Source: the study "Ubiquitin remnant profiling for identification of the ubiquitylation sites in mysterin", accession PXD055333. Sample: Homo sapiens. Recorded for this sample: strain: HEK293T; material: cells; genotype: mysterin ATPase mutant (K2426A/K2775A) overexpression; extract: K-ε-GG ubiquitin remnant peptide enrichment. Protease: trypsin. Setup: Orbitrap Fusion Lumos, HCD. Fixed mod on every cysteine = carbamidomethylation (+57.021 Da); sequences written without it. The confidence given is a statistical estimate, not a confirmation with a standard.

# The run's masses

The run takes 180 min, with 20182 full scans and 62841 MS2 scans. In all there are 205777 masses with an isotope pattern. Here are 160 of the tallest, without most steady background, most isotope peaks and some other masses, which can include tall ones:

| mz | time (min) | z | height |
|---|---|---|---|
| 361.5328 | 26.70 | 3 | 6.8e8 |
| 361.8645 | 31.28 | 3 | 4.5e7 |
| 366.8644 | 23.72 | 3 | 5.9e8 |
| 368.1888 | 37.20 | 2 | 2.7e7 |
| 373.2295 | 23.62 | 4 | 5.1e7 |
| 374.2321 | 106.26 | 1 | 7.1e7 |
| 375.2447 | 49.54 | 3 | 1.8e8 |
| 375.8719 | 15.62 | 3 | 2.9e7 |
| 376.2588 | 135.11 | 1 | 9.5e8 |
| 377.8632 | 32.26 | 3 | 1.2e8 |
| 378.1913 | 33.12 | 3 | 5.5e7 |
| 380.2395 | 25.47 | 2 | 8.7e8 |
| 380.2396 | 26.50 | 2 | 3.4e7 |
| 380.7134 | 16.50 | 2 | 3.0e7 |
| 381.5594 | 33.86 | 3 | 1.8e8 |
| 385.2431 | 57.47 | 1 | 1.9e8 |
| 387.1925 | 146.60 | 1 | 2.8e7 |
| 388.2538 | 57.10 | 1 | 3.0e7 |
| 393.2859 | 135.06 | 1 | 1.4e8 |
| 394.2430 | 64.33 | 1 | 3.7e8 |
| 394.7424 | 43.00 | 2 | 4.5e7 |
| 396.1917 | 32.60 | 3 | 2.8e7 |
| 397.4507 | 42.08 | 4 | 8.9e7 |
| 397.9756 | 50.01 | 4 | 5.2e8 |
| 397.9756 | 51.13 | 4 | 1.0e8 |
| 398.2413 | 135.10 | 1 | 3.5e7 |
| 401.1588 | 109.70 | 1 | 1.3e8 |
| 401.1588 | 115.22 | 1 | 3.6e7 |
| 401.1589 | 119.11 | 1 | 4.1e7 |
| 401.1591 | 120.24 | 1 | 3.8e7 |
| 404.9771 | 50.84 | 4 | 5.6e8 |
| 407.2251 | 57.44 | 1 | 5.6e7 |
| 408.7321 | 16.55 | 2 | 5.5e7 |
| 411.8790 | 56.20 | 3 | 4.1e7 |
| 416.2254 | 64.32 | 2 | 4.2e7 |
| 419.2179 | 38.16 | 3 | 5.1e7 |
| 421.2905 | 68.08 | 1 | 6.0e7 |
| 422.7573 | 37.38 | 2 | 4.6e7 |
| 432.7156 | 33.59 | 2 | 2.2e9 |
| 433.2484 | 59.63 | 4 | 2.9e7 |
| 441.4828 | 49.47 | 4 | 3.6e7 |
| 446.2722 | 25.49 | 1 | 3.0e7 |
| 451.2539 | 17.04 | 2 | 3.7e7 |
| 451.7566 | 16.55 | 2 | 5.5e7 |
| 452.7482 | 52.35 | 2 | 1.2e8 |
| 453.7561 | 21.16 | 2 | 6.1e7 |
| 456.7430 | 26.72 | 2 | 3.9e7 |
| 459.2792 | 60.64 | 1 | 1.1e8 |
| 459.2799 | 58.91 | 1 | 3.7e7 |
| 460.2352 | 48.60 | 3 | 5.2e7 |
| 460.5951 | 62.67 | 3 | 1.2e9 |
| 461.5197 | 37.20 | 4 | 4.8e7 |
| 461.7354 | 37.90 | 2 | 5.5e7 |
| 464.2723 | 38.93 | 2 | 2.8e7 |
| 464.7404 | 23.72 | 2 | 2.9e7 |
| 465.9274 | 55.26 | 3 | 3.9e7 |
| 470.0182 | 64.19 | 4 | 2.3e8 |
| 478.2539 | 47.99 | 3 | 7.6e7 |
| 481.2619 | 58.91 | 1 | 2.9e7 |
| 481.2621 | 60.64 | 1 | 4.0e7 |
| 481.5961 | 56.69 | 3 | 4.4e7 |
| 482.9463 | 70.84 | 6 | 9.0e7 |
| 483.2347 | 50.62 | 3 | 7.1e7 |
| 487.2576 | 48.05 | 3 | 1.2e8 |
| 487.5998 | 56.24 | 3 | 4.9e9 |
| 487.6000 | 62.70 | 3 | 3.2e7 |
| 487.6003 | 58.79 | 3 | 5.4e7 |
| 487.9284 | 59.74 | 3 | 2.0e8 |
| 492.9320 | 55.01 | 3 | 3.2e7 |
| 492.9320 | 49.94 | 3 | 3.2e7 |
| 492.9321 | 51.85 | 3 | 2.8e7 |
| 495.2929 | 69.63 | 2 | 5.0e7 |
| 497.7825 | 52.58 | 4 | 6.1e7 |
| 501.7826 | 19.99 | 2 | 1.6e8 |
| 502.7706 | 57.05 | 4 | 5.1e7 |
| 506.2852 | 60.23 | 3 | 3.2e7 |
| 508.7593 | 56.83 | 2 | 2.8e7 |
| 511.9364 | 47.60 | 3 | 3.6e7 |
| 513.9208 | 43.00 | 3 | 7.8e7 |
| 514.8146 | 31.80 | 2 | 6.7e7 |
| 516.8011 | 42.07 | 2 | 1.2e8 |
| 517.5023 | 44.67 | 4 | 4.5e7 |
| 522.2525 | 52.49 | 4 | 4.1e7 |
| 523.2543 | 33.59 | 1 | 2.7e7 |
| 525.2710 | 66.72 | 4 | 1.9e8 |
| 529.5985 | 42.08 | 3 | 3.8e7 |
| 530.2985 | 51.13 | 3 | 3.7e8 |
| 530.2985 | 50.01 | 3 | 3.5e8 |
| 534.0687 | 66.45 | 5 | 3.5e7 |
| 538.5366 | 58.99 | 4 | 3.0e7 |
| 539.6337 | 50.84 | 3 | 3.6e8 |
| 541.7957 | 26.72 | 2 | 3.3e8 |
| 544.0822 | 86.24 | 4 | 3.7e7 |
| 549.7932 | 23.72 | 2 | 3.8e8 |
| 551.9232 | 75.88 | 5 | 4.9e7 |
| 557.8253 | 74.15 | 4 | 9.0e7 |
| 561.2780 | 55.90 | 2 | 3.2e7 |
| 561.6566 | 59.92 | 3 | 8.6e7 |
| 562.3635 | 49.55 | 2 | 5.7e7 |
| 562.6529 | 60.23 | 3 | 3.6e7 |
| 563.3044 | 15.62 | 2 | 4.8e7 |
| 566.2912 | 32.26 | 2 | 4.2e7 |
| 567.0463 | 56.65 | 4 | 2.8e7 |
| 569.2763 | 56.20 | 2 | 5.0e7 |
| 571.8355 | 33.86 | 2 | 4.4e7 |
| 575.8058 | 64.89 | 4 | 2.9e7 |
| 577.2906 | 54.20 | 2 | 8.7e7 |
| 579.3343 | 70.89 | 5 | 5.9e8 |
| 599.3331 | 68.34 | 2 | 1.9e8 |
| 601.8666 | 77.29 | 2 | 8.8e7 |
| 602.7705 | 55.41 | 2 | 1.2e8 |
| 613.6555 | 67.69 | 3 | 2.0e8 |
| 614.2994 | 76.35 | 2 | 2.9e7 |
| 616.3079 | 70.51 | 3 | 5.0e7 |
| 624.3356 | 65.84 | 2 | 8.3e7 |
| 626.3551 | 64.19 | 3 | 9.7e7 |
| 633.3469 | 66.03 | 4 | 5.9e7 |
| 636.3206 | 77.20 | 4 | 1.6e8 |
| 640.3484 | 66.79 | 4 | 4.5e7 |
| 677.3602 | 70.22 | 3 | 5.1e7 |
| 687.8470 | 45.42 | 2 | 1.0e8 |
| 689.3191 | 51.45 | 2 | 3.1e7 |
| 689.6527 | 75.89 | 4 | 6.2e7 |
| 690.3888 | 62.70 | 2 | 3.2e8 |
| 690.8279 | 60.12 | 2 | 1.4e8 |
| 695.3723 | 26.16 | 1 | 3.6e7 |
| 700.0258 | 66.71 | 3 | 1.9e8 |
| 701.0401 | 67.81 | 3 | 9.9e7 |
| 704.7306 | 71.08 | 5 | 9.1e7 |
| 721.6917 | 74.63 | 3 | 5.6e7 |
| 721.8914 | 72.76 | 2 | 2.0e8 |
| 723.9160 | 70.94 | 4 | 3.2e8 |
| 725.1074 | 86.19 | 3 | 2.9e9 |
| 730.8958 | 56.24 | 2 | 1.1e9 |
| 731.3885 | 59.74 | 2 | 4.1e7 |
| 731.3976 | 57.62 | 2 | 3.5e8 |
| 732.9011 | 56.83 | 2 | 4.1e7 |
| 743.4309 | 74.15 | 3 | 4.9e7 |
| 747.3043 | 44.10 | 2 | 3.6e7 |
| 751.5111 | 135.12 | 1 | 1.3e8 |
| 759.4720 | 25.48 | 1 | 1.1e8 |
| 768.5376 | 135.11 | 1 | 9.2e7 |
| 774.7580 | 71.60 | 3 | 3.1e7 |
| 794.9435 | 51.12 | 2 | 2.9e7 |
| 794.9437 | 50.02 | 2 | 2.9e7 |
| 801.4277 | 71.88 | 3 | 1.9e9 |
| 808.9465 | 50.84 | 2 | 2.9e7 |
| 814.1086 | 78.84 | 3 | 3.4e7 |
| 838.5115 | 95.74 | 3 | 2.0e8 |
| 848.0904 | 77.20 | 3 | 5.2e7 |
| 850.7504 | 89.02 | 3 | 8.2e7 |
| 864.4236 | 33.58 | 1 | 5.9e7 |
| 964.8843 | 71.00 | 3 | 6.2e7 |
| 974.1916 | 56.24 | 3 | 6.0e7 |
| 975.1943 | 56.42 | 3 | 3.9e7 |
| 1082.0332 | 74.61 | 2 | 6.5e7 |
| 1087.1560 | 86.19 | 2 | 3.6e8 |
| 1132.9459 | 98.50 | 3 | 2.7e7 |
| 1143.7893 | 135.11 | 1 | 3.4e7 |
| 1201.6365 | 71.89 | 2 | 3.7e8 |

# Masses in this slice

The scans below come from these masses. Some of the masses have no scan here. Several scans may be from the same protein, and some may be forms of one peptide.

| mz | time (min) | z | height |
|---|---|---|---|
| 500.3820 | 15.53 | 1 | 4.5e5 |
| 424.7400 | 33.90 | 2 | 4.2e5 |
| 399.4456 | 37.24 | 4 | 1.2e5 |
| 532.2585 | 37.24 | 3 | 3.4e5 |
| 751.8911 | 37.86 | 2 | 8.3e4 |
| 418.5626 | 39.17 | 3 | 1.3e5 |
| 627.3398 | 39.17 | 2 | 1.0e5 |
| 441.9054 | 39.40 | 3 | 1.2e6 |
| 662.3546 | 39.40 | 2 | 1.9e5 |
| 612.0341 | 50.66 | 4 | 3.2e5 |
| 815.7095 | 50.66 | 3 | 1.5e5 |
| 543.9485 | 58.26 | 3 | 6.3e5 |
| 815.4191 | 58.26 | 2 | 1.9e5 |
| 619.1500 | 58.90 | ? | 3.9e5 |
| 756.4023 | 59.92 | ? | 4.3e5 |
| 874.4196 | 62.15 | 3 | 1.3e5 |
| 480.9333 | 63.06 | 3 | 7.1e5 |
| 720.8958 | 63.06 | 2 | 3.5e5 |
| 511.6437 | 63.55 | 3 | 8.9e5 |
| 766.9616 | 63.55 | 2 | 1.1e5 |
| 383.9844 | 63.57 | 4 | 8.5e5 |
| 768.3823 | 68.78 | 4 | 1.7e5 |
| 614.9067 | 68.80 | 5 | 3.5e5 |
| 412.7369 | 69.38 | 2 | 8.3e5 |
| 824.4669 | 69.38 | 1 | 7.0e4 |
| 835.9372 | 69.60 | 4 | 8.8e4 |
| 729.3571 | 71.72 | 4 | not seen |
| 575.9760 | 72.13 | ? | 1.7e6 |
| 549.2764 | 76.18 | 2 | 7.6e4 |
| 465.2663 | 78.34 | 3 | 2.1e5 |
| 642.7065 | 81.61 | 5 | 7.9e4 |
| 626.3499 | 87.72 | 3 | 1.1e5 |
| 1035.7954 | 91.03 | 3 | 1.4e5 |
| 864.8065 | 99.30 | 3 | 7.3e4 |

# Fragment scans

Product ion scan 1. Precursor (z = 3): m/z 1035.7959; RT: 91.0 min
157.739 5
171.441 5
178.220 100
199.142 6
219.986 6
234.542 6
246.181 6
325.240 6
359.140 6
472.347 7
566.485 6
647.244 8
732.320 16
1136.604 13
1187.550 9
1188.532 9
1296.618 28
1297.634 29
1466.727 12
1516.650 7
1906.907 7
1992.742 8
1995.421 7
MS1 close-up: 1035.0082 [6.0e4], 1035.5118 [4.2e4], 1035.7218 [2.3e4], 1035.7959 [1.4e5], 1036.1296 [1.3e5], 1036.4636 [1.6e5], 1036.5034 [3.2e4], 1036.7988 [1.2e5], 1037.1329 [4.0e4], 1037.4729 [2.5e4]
Identified fragments:
246.181  y2 +VK
472.347  y4 +LL
1136.604  y9
1296.618  y10 +C
1466.727  y12 +GI
1187.550  y21 2+
732.320  b6
647.244  int. PCSSQS
Candidate: GNK(+114.04)ACSPCSSQSSSSGICTDFWDLLVK [60%]

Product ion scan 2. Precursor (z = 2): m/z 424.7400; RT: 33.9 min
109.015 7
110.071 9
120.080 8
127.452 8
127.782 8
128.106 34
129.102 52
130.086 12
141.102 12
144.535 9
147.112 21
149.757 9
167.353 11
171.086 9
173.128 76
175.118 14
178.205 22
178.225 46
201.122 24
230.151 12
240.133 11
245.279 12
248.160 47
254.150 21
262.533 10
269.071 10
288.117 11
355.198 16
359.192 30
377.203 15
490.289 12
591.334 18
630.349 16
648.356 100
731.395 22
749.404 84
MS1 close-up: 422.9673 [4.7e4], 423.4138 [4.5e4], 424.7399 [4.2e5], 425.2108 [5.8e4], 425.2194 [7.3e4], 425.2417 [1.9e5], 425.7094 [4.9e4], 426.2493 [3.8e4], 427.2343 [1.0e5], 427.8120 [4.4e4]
Identified fragments:
147.112  y1 +K
248.160  y2 +T
377.203  y3 +E
490.289  y4 +L
591.334  y5 +T
648.356  y6 +G
749.404  y7 +T
201.122  b2 +VT
359.192  b4 +GT
129.102  y1-H2O
130.086  y1-NH3
630.349  y6-H2O
731.395  y7-H2O
240.133  b3-H2O
173.128  a2
230.151  a3
Candidate: VTGTLETK [99%]

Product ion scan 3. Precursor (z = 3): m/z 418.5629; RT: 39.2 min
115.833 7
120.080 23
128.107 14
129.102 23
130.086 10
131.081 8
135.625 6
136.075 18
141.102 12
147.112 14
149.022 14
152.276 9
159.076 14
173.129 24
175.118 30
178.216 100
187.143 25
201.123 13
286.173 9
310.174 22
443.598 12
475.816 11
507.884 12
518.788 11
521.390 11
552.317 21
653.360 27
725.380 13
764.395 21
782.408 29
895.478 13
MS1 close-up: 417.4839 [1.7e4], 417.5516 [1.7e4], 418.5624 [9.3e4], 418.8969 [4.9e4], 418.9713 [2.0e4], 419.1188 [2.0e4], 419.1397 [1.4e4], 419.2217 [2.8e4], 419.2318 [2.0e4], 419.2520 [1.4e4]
Relative to scan 2, this peptide measures about 405.20 Da heavier. Shared peaks include that scan's b2 and y1. Shifted by that mass: scan 2's y2 to 653.360 (y4 here), y3 to 782.408 (y5 here), y4 to 895.478 (y6 here).
Identified fragments:
147.112  y1 +K
310.174  y2 +Y
552.317  y3 +K(+114.04)
653.360  y4 +T
782.408  y5 +E
895.478  y6 +L
201.123  b2 +VT
129.102  y1-H2O
130.086  y1-NH3
764.395  y5-H2O
173.129  a2
136.075  imm Y
Candidate: VTGTLETK(+114.04)YK [99%]

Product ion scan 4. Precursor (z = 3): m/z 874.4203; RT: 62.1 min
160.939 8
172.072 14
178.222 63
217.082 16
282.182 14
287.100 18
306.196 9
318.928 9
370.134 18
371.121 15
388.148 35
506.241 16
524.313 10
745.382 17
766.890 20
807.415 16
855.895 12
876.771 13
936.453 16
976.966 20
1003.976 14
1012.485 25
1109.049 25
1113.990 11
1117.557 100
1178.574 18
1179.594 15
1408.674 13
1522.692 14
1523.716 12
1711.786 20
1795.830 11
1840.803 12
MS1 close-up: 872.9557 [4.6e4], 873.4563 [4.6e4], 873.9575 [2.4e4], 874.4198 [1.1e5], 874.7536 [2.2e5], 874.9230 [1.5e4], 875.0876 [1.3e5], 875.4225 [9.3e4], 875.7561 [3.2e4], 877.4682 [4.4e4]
Identified fragments:
506.241  y4
807.415  y7 +TSL
936.453  y8 +E
1178.574  y9 +K(+114.04)
1408.674  y11 +TE
855.895  y14 2+ +STN
976.966  y16 2+ +LE
1012.485  y17 2+ +A
1117.557  y19 2+ +PL
172.072  b2 +GN
287.100  b3 +D
388.148  b4 +T
1003.976  y17-NH3 2+
1109.049  y19-NH3 2+
370.134  b4-H2O
371.121  b4-NH3
217.082  int. DT
282.182  int. PLA
Candidate: GNDTPLALESTNTEK(+114.04)ETSLEETK [99%]

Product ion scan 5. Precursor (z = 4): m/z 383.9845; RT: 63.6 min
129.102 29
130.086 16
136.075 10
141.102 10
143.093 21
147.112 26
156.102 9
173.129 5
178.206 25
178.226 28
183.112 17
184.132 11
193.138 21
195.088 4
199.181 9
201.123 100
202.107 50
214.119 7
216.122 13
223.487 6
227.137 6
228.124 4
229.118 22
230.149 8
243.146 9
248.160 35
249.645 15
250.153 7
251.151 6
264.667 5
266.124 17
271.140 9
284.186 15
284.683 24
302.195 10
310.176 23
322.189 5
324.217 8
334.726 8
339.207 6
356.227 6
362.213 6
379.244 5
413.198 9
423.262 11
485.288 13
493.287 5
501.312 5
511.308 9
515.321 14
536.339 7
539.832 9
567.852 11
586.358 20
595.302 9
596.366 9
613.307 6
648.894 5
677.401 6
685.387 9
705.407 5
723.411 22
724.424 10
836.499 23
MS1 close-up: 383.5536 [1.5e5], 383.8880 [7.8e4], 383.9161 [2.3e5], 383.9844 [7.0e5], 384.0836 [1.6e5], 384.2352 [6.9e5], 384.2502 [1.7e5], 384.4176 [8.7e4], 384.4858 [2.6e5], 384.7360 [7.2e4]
Identified fragments:
147.112  y1 +K
248.160  y2 +T
515.321  y5 +GPI
586.358  y6 +A
723.411  y7 +H
362.213  y7 2+
836.499  y8 +I
539.832  y9 2+ +K(+114.04)
596.366  y10 2+ +L
229.118  b2 +LD
129.102  y1-H2O
130.086  y1-NH3
230.149  y2-H2O
249.645  y5-NH3 2+
705.407  y7-H2O
685.387  b12-NH3 2+
201.123  a2
266.124  int. HAG
322.189  int. IHA
493.287  int. K(+114.04)IH
Candidate: LDILK(+114.04)IHAGPITK [99%]

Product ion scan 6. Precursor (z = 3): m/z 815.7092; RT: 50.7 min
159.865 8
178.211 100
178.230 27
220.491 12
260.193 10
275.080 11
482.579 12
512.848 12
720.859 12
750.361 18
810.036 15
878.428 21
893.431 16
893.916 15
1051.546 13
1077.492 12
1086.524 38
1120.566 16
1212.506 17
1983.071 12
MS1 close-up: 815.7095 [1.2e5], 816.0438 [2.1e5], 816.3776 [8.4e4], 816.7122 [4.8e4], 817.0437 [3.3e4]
Identified fragments:
260.193  y2 +LK
750.361  y6
878.428  y7 +Q
1120.566  y8 +K(+114.04)
893.431  y14 2+
275.080  b2 +NC
1077.492  y18-NH3 2+
810.036  p-NH3 3+
Candidate: NCGQTVHDEVANK(+114.04)QTMEELK [90%]

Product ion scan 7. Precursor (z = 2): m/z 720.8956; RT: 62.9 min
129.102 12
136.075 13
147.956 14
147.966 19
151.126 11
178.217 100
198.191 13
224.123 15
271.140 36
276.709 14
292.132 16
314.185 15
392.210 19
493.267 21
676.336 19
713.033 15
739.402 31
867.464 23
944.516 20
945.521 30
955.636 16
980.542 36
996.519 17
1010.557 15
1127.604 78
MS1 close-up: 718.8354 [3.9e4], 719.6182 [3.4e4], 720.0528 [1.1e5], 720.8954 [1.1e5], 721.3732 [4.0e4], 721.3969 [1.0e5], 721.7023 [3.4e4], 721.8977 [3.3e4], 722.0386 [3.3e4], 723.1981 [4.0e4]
Identified fragments:
392.210  y4
493.267  y5 +T
739.402  y7 +FV
867.464  y8 +Q
980.542  y9 +L
1127.604  y10 +F
314.185  b2 +AK(+114.04)
129.102  y1-H2O
Candidate: AK(+114.04)FLQFVTGTSK [99%]

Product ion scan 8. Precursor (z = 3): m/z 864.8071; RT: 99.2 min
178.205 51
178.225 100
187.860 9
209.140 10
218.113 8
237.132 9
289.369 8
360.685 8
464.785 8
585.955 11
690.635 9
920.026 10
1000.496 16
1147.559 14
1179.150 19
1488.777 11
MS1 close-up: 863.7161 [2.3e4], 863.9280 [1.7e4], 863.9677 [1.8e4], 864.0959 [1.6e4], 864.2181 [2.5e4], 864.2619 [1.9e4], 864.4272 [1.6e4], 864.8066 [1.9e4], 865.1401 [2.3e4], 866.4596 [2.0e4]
Identified fragments:
1000.496  y8
1147.559  y9 +F
1488.777  y11 +K(+114.04)V
237.132  b2 +HV
209.140  a2
Candidate: HVLDTLIQLAK(+114.04)VFPSHFTQQR [60%]

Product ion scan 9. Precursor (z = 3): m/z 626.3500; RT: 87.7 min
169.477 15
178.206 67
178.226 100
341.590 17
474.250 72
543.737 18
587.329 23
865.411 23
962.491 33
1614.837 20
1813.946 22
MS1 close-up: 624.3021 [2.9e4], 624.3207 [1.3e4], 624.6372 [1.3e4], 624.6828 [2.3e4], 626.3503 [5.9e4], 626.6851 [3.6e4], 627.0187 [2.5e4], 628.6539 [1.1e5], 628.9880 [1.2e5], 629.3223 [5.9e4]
Identified fragments:
474.250  y4
587.329  y5 +L
865.411  y7 +DY
962.491  y8 +P
Candidate: LFK(+114.04)VLLSPDYLPAMR [90%]

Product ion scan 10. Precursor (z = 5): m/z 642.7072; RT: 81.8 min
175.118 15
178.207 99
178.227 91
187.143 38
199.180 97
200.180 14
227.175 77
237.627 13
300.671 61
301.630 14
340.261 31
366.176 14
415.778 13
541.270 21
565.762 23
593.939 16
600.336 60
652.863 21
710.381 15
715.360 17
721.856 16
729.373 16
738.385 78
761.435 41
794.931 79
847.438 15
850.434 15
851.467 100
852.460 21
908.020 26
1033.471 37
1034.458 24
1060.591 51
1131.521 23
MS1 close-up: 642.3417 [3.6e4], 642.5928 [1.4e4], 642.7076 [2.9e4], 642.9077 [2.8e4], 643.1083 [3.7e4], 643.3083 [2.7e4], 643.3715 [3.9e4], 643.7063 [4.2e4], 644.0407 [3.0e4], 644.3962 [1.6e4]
Identified fragments:
600.336  y6
300.671  y6 2+
715.360  y7 +D
366.176  b3 +DLH
1033.471  b7
565.762  b8 2+ +P
Candidate: DLHMMK(+114.04)YPPSATTLHFEFYADPGAEVK [60%]

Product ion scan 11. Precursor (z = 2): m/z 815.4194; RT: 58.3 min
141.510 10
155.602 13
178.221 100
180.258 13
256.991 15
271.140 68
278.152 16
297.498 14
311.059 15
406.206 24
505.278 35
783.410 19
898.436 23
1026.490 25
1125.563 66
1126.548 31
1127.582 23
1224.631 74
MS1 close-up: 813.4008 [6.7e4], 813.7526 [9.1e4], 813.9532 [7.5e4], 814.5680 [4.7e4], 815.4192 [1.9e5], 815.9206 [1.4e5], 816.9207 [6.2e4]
Identified fragments:
278.152  y2 +MK
783.410  y6
898.436  y7 +D
1026.490  y8 +Q
1125.563  y9 +V
1224.631  y10 +V
406.206  b2 +YK(+114.04)
505.278  b3 +V
Candidate: YK(+114.04)VVQDTYQIMK [99%]

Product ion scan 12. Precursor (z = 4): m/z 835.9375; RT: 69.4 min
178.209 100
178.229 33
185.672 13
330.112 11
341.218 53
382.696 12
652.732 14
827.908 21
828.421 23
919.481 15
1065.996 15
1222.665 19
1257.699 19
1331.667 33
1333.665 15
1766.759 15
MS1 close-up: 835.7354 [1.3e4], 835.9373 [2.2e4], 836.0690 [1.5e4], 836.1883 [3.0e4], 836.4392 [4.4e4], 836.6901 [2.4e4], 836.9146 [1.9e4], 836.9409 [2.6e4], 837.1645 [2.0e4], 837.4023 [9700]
Identified fragments:
341.218  y3 +PPK
1222.665  y11
1331.667  b12
827.908  b15 2+ +PPE
Candidate: K(+114.04)AEGKATSTTELPPEYLTSPLSQQSQLPPK [40%]; KAEGK(+114.04)ATSTTELPPEYLTSPLSQQSQLPPK [20%]

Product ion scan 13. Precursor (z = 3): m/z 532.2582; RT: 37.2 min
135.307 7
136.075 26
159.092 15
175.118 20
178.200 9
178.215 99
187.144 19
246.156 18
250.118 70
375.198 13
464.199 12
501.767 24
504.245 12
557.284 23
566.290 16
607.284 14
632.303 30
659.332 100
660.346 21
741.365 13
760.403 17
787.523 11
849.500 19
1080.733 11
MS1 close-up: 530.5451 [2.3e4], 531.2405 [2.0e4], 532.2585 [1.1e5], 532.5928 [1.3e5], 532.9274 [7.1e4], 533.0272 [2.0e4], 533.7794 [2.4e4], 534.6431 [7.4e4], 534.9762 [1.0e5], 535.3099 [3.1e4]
Identified fragments:
175.118  y1 +R
246.156  y2 +A
375.198  y3 +E
504.245  y4 +E
632.303  y5 +Q
760.403  y6 +K
501.767  y7 2+ +K(+114.04)
566.290  y8 2+ +E
659.332  y9 2+ +W
464.199  b3 +NYW
557.284  y8-H2O 2+
250.118  a2
136.075  imm Y
159.092  imm W
Candidate: NYWEK(+114.04)KQEEAR [95%]; NYWEKK(+114.04)QEEAR [5%]

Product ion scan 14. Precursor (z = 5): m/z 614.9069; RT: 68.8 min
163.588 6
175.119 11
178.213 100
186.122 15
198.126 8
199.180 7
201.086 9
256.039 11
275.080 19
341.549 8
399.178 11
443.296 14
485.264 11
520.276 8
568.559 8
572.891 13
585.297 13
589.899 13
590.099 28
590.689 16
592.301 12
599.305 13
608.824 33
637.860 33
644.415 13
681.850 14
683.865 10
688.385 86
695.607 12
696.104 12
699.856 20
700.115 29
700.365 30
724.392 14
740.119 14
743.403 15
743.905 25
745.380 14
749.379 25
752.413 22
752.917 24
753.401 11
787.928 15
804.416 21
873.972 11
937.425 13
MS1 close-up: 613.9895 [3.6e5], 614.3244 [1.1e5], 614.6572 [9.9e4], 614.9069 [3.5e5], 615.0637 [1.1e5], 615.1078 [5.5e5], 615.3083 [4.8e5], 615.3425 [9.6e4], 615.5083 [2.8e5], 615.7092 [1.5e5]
Identified fragments:
175.119  y1 +R
644.415  y5
443.296  y7 2+ +LK
637.860  y10 2+ +MEE
688.385  y11 2+ +T
752.413  y12 2+ +Q
804.416  y19 3+
275.080  b2 +NC
743.403  y12-H2O 2+
743.905  y12-NH3 2+
752.917  y12 2+ isotope
Candidate: NCGQTVHDEVANK(+114.04)QTMEELKDLLKR [90%]

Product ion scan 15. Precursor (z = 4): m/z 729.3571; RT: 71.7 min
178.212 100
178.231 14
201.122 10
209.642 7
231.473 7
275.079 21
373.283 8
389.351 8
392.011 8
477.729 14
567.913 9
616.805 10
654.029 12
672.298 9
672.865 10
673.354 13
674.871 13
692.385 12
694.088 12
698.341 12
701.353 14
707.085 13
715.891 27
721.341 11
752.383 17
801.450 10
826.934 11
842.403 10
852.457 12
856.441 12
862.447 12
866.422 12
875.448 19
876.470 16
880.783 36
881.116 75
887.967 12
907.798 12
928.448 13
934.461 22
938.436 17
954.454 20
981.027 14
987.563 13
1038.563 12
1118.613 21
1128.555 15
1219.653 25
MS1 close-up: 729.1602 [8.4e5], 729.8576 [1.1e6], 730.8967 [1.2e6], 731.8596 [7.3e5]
Identified fragments:
373.283  y3 +LLK
987.563  y8
1118.613  y9 +M
1219.653  y10 +T
852.457  y13 2+ +NK(+114.04)Q
887.967  y14 2+ +A
752.383  y18 3+
880.783  y22 3+
275.079  b2 +NC
881.116  y22 3+ isotope
Candidate: NCGQTVHDEVANK(+114.04)QTMEELKDLLK [90%]

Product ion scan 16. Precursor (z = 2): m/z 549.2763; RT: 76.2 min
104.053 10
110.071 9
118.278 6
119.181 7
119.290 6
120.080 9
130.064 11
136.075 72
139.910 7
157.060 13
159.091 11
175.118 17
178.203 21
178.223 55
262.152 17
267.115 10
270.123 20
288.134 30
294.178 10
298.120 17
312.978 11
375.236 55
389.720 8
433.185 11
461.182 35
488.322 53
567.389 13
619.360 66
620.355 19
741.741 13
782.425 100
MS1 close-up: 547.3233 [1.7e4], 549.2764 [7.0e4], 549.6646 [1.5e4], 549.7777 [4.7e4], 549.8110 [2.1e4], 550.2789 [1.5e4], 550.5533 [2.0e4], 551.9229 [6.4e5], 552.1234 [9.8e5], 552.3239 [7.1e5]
Identified fragments:
175.118  y1 +R
262.152  y2 +S
375.236  y3 +I
488.322  y4 +I
619.360  y5 +M
782.425  y6 +Y
298.120  b2-H2O
461.182  b3-H2O
288.134  a2
104.053  imm M
136.075  imm Y
159.091  imm W
Candidate: EWYMIISR [99%]

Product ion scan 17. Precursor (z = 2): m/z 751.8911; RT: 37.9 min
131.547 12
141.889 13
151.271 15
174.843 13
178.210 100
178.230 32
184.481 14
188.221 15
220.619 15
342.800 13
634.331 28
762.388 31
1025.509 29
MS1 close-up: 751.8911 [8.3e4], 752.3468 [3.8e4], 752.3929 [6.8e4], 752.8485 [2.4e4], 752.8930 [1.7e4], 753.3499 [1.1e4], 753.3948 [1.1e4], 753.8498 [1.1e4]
Identified fragments:
634.331  y5
762.388  y6 +Q
Candidate: LEQQK(+114.04)QTVQMR [60%]

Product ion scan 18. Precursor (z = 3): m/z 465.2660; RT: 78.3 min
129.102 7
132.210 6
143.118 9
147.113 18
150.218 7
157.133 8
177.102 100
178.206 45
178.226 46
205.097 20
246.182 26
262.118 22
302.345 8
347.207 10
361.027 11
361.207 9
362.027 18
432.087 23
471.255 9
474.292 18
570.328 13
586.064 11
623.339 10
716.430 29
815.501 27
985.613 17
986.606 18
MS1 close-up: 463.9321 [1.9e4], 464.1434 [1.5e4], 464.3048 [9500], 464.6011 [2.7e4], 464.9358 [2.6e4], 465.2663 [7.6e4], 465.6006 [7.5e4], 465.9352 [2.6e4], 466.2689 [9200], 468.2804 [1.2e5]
Identified fragments:
147.113  y1 +K
246.182  y2 +V
361.207  y3 +D
474.292  y4 +L
716.430  y5 +K(+114.04)
815.501  y6 +V
985.613  y8 +GL
205.097  b2 +GF
262.118  b3 +G
129.102  y1-H2O
177.102  a2
471.255  int. K(+114.04)LD
570.328  int. VK(+114.04)LD
Candidate: GFGFGLVK(+114.04)LDVK [99%]

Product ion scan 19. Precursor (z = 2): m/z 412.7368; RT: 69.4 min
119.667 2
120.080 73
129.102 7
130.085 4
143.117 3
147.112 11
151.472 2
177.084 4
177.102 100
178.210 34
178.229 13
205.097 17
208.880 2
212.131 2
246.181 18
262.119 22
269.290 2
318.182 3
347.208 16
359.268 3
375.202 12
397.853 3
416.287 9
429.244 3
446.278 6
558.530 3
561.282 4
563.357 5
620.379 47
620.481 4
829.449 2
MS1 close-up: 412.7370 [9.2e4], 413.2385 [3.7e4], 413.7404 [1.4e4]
Against scan 18, this peptide measures about 569.32 Da lighter. The peaks in common include that scan's b2, b3, y1 and y2. Shifted by that mass: that scan's y8 to 416.287 (y4 here).
Identified fragments:
147.112  y1 +K
246.181  y2 +V
359.268  y3 +L
416.287  y4 +G
563.357  y5 +F
620.379  y6 +G
205.097  b2 +GF
262.119  b3 +G
129.102  y1-H2O
130.085  y1-NH3
561.282  b6-H2O
177.102  a2
318.182  int. FGL
375.202  int. GFGL
120.080  imm F
Candidate: GFGFGLVK [99%]

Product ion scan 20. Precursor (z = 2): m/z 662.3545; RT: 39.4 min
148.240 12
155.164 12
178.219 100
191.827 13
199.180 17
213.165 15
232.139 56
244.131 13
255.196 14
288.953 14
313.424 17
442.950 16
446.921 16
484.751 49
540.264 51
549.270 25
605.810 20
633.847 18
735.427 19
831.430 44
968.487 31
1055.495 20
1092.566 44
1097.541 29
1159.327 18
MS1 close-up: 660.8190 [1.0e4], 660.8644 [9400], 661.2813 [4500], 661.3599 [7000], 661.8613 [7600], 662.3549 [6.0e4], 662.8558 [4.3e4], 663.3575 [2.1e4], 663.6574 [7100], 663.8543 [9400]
Identified fragments:
232.139  y2 +GR
831.430  y6
968.487  y7 +H
484.751  y7 2+
1097.541  y8 +E
549.270  y8 2+
605.810  y9 2+ +L
735.427  b5
1092.566  b8 +EID
540.264  y8-H2O 2+
199.180  a2
Candidate: LLEHK(+114.04)EIDGR [99%]

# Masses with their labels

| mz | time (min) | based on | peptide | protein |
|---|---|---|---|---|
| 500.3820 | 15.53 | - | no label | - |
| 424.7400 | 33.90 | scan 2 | VTGTLETK | VDAC2 |
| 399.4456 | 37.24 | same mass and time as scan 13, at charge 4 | NYWEK(+114.04)KQEEAR (site uncertain) | HGS |
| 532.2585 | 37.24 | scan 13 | NYWEK(+114.04)KQEEAR (site uncertain) | HGS |
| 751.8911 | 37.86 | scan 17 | LEQQK(+114.04)QTVQMR (uncertain) | HGS, if the peptide is right |
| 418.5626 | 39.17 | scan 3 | VTGTLETK(+114.04)YK | VDAC2 |
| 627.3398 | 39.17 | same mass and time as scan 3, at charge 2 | VTGTLETK(+114.04)YK | VDAC2 |
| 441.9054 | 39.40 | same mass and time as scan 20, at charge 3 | LLEHK(+114.04)EIDGR | PSMC6 |
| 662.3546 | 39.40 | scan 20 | LLEHK(+114.04)EIDGR | PSMC6 |
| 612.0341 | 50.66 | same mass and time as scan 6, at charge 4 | NCGQTVHDEVANK(+114.04)QTMEELK | HGS |
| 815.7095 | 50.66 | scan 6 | NCGQTVHDEVANK(+114.04)QTMEELK | HGS |
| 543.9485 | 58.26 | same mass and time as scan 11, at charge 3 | YK(+114.04)VVQDTYQIMK | HGS |
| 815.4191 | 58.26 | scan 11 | YK(+114.04)VVQDTYQIMK | HGS |
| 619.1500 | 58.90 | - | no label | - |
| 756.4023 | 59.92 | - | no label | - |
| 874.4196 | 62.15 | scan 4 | GNDTPLALESTNTEK(+114.04)ETSLEETK | HUWE1 |
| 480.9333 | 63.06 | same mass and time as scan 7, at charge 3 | AK(+114.04)FLQFVTGTSK | HUWE1 |
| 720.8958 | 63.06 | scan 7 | AK(+114.04)FLQFVTGTSK | HUWE1 |
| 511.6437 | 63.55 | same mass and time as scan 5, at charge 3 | LDILK(+114.04)IHAGPITK | PSMC6 |
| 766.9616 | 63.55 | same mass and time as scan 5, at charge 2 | LDILK(+114.04)IHAGPITK | PSMC6 |
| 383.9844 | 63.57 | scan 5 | LDILK(+114.04)IHAGPITK | PSMC6 |
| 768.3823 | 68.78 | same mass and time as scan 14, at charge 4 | NCGQTVHDEVANK(+114.04)QTMEELKDLLKR | HGS |
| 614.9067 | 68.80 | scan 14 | NCGQTVHDEVANK(+114.04)QTMEELKDLLKR | HGS |
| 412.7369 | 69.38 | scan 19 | GFGFGLVK | VDAC2 |
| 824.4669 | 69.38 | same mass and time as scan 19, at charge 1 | GFGFGLVK | VDAC2 |
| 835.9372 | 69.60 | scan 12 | K(+114.04)AEGKATSTTELPPEYLTSPLSQQSQLPPK (only a guess) | HGS, if the peptide is right |
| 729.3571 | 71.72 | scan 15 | NCGQTVHDEVANK(+114.04)QTMEELKDLLK | HGS |
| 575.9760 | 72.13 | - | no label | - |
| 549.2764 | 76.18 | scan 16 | EWYMIISR | HUWE1 |
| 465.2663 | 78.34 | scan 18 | GFGFGLVK(+114.04)LDVK | VDAC2 |
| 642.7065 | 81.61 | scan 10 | DLHMMK(+114.04)YPPSATTLHFEFYADPGAEVK (uncertain) | HUWE1, if the peptide is right |
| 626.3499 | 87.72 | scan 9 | LFK(+114.04)VLLSPDYLPAMR | HUWE1 |
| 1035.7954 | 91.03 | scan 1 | GNK(+114.04)ACSPCSSQSSSSGICTDFWDLLVK (uncertain) | HUWE1, if the peptide is right |
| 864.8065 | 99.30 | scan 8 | HVLDTLIQLAK(+114.04)VFPSHFTQQR (uncertain) | HUWE1, if the peptide is right |

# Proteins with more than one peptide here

- Scans 2, 3, 18 and 19: 4 peptides of Non-selective voltage-gated ion channel VDAC2 (VDAC2, P45880). These scans cover residues 32-43 and 65-74 of its 294 residues.
- Scans 4, 7, 9 and 16: 4 peptides of E3 ubiquitin-protein ligase HUWE1 (HUWE1, Q7Z6Z7). These scans cover residues 630-644, 1719-1741, 4064-4071 and 4294-4305 of its 4374 residues. Scans 1, 8 and 10 may belong here too.
- Scans 5 and 20: 2 peptides of 26S proteasome regulatory subunit 10B (PSMC6, P62333). These scans cover residues 16-25 and 310-322 of its 389 residues.
- Scans 6, 11, 13, 14 and 15: 5 peptides of Hepatocyte growth factor-regulated tyrosine kinase substrate (HGS, O14964). These scans cover residues 74-98, 125-136 and 333-343 of its 777 residues. Scans 12 and 17 may belong here too.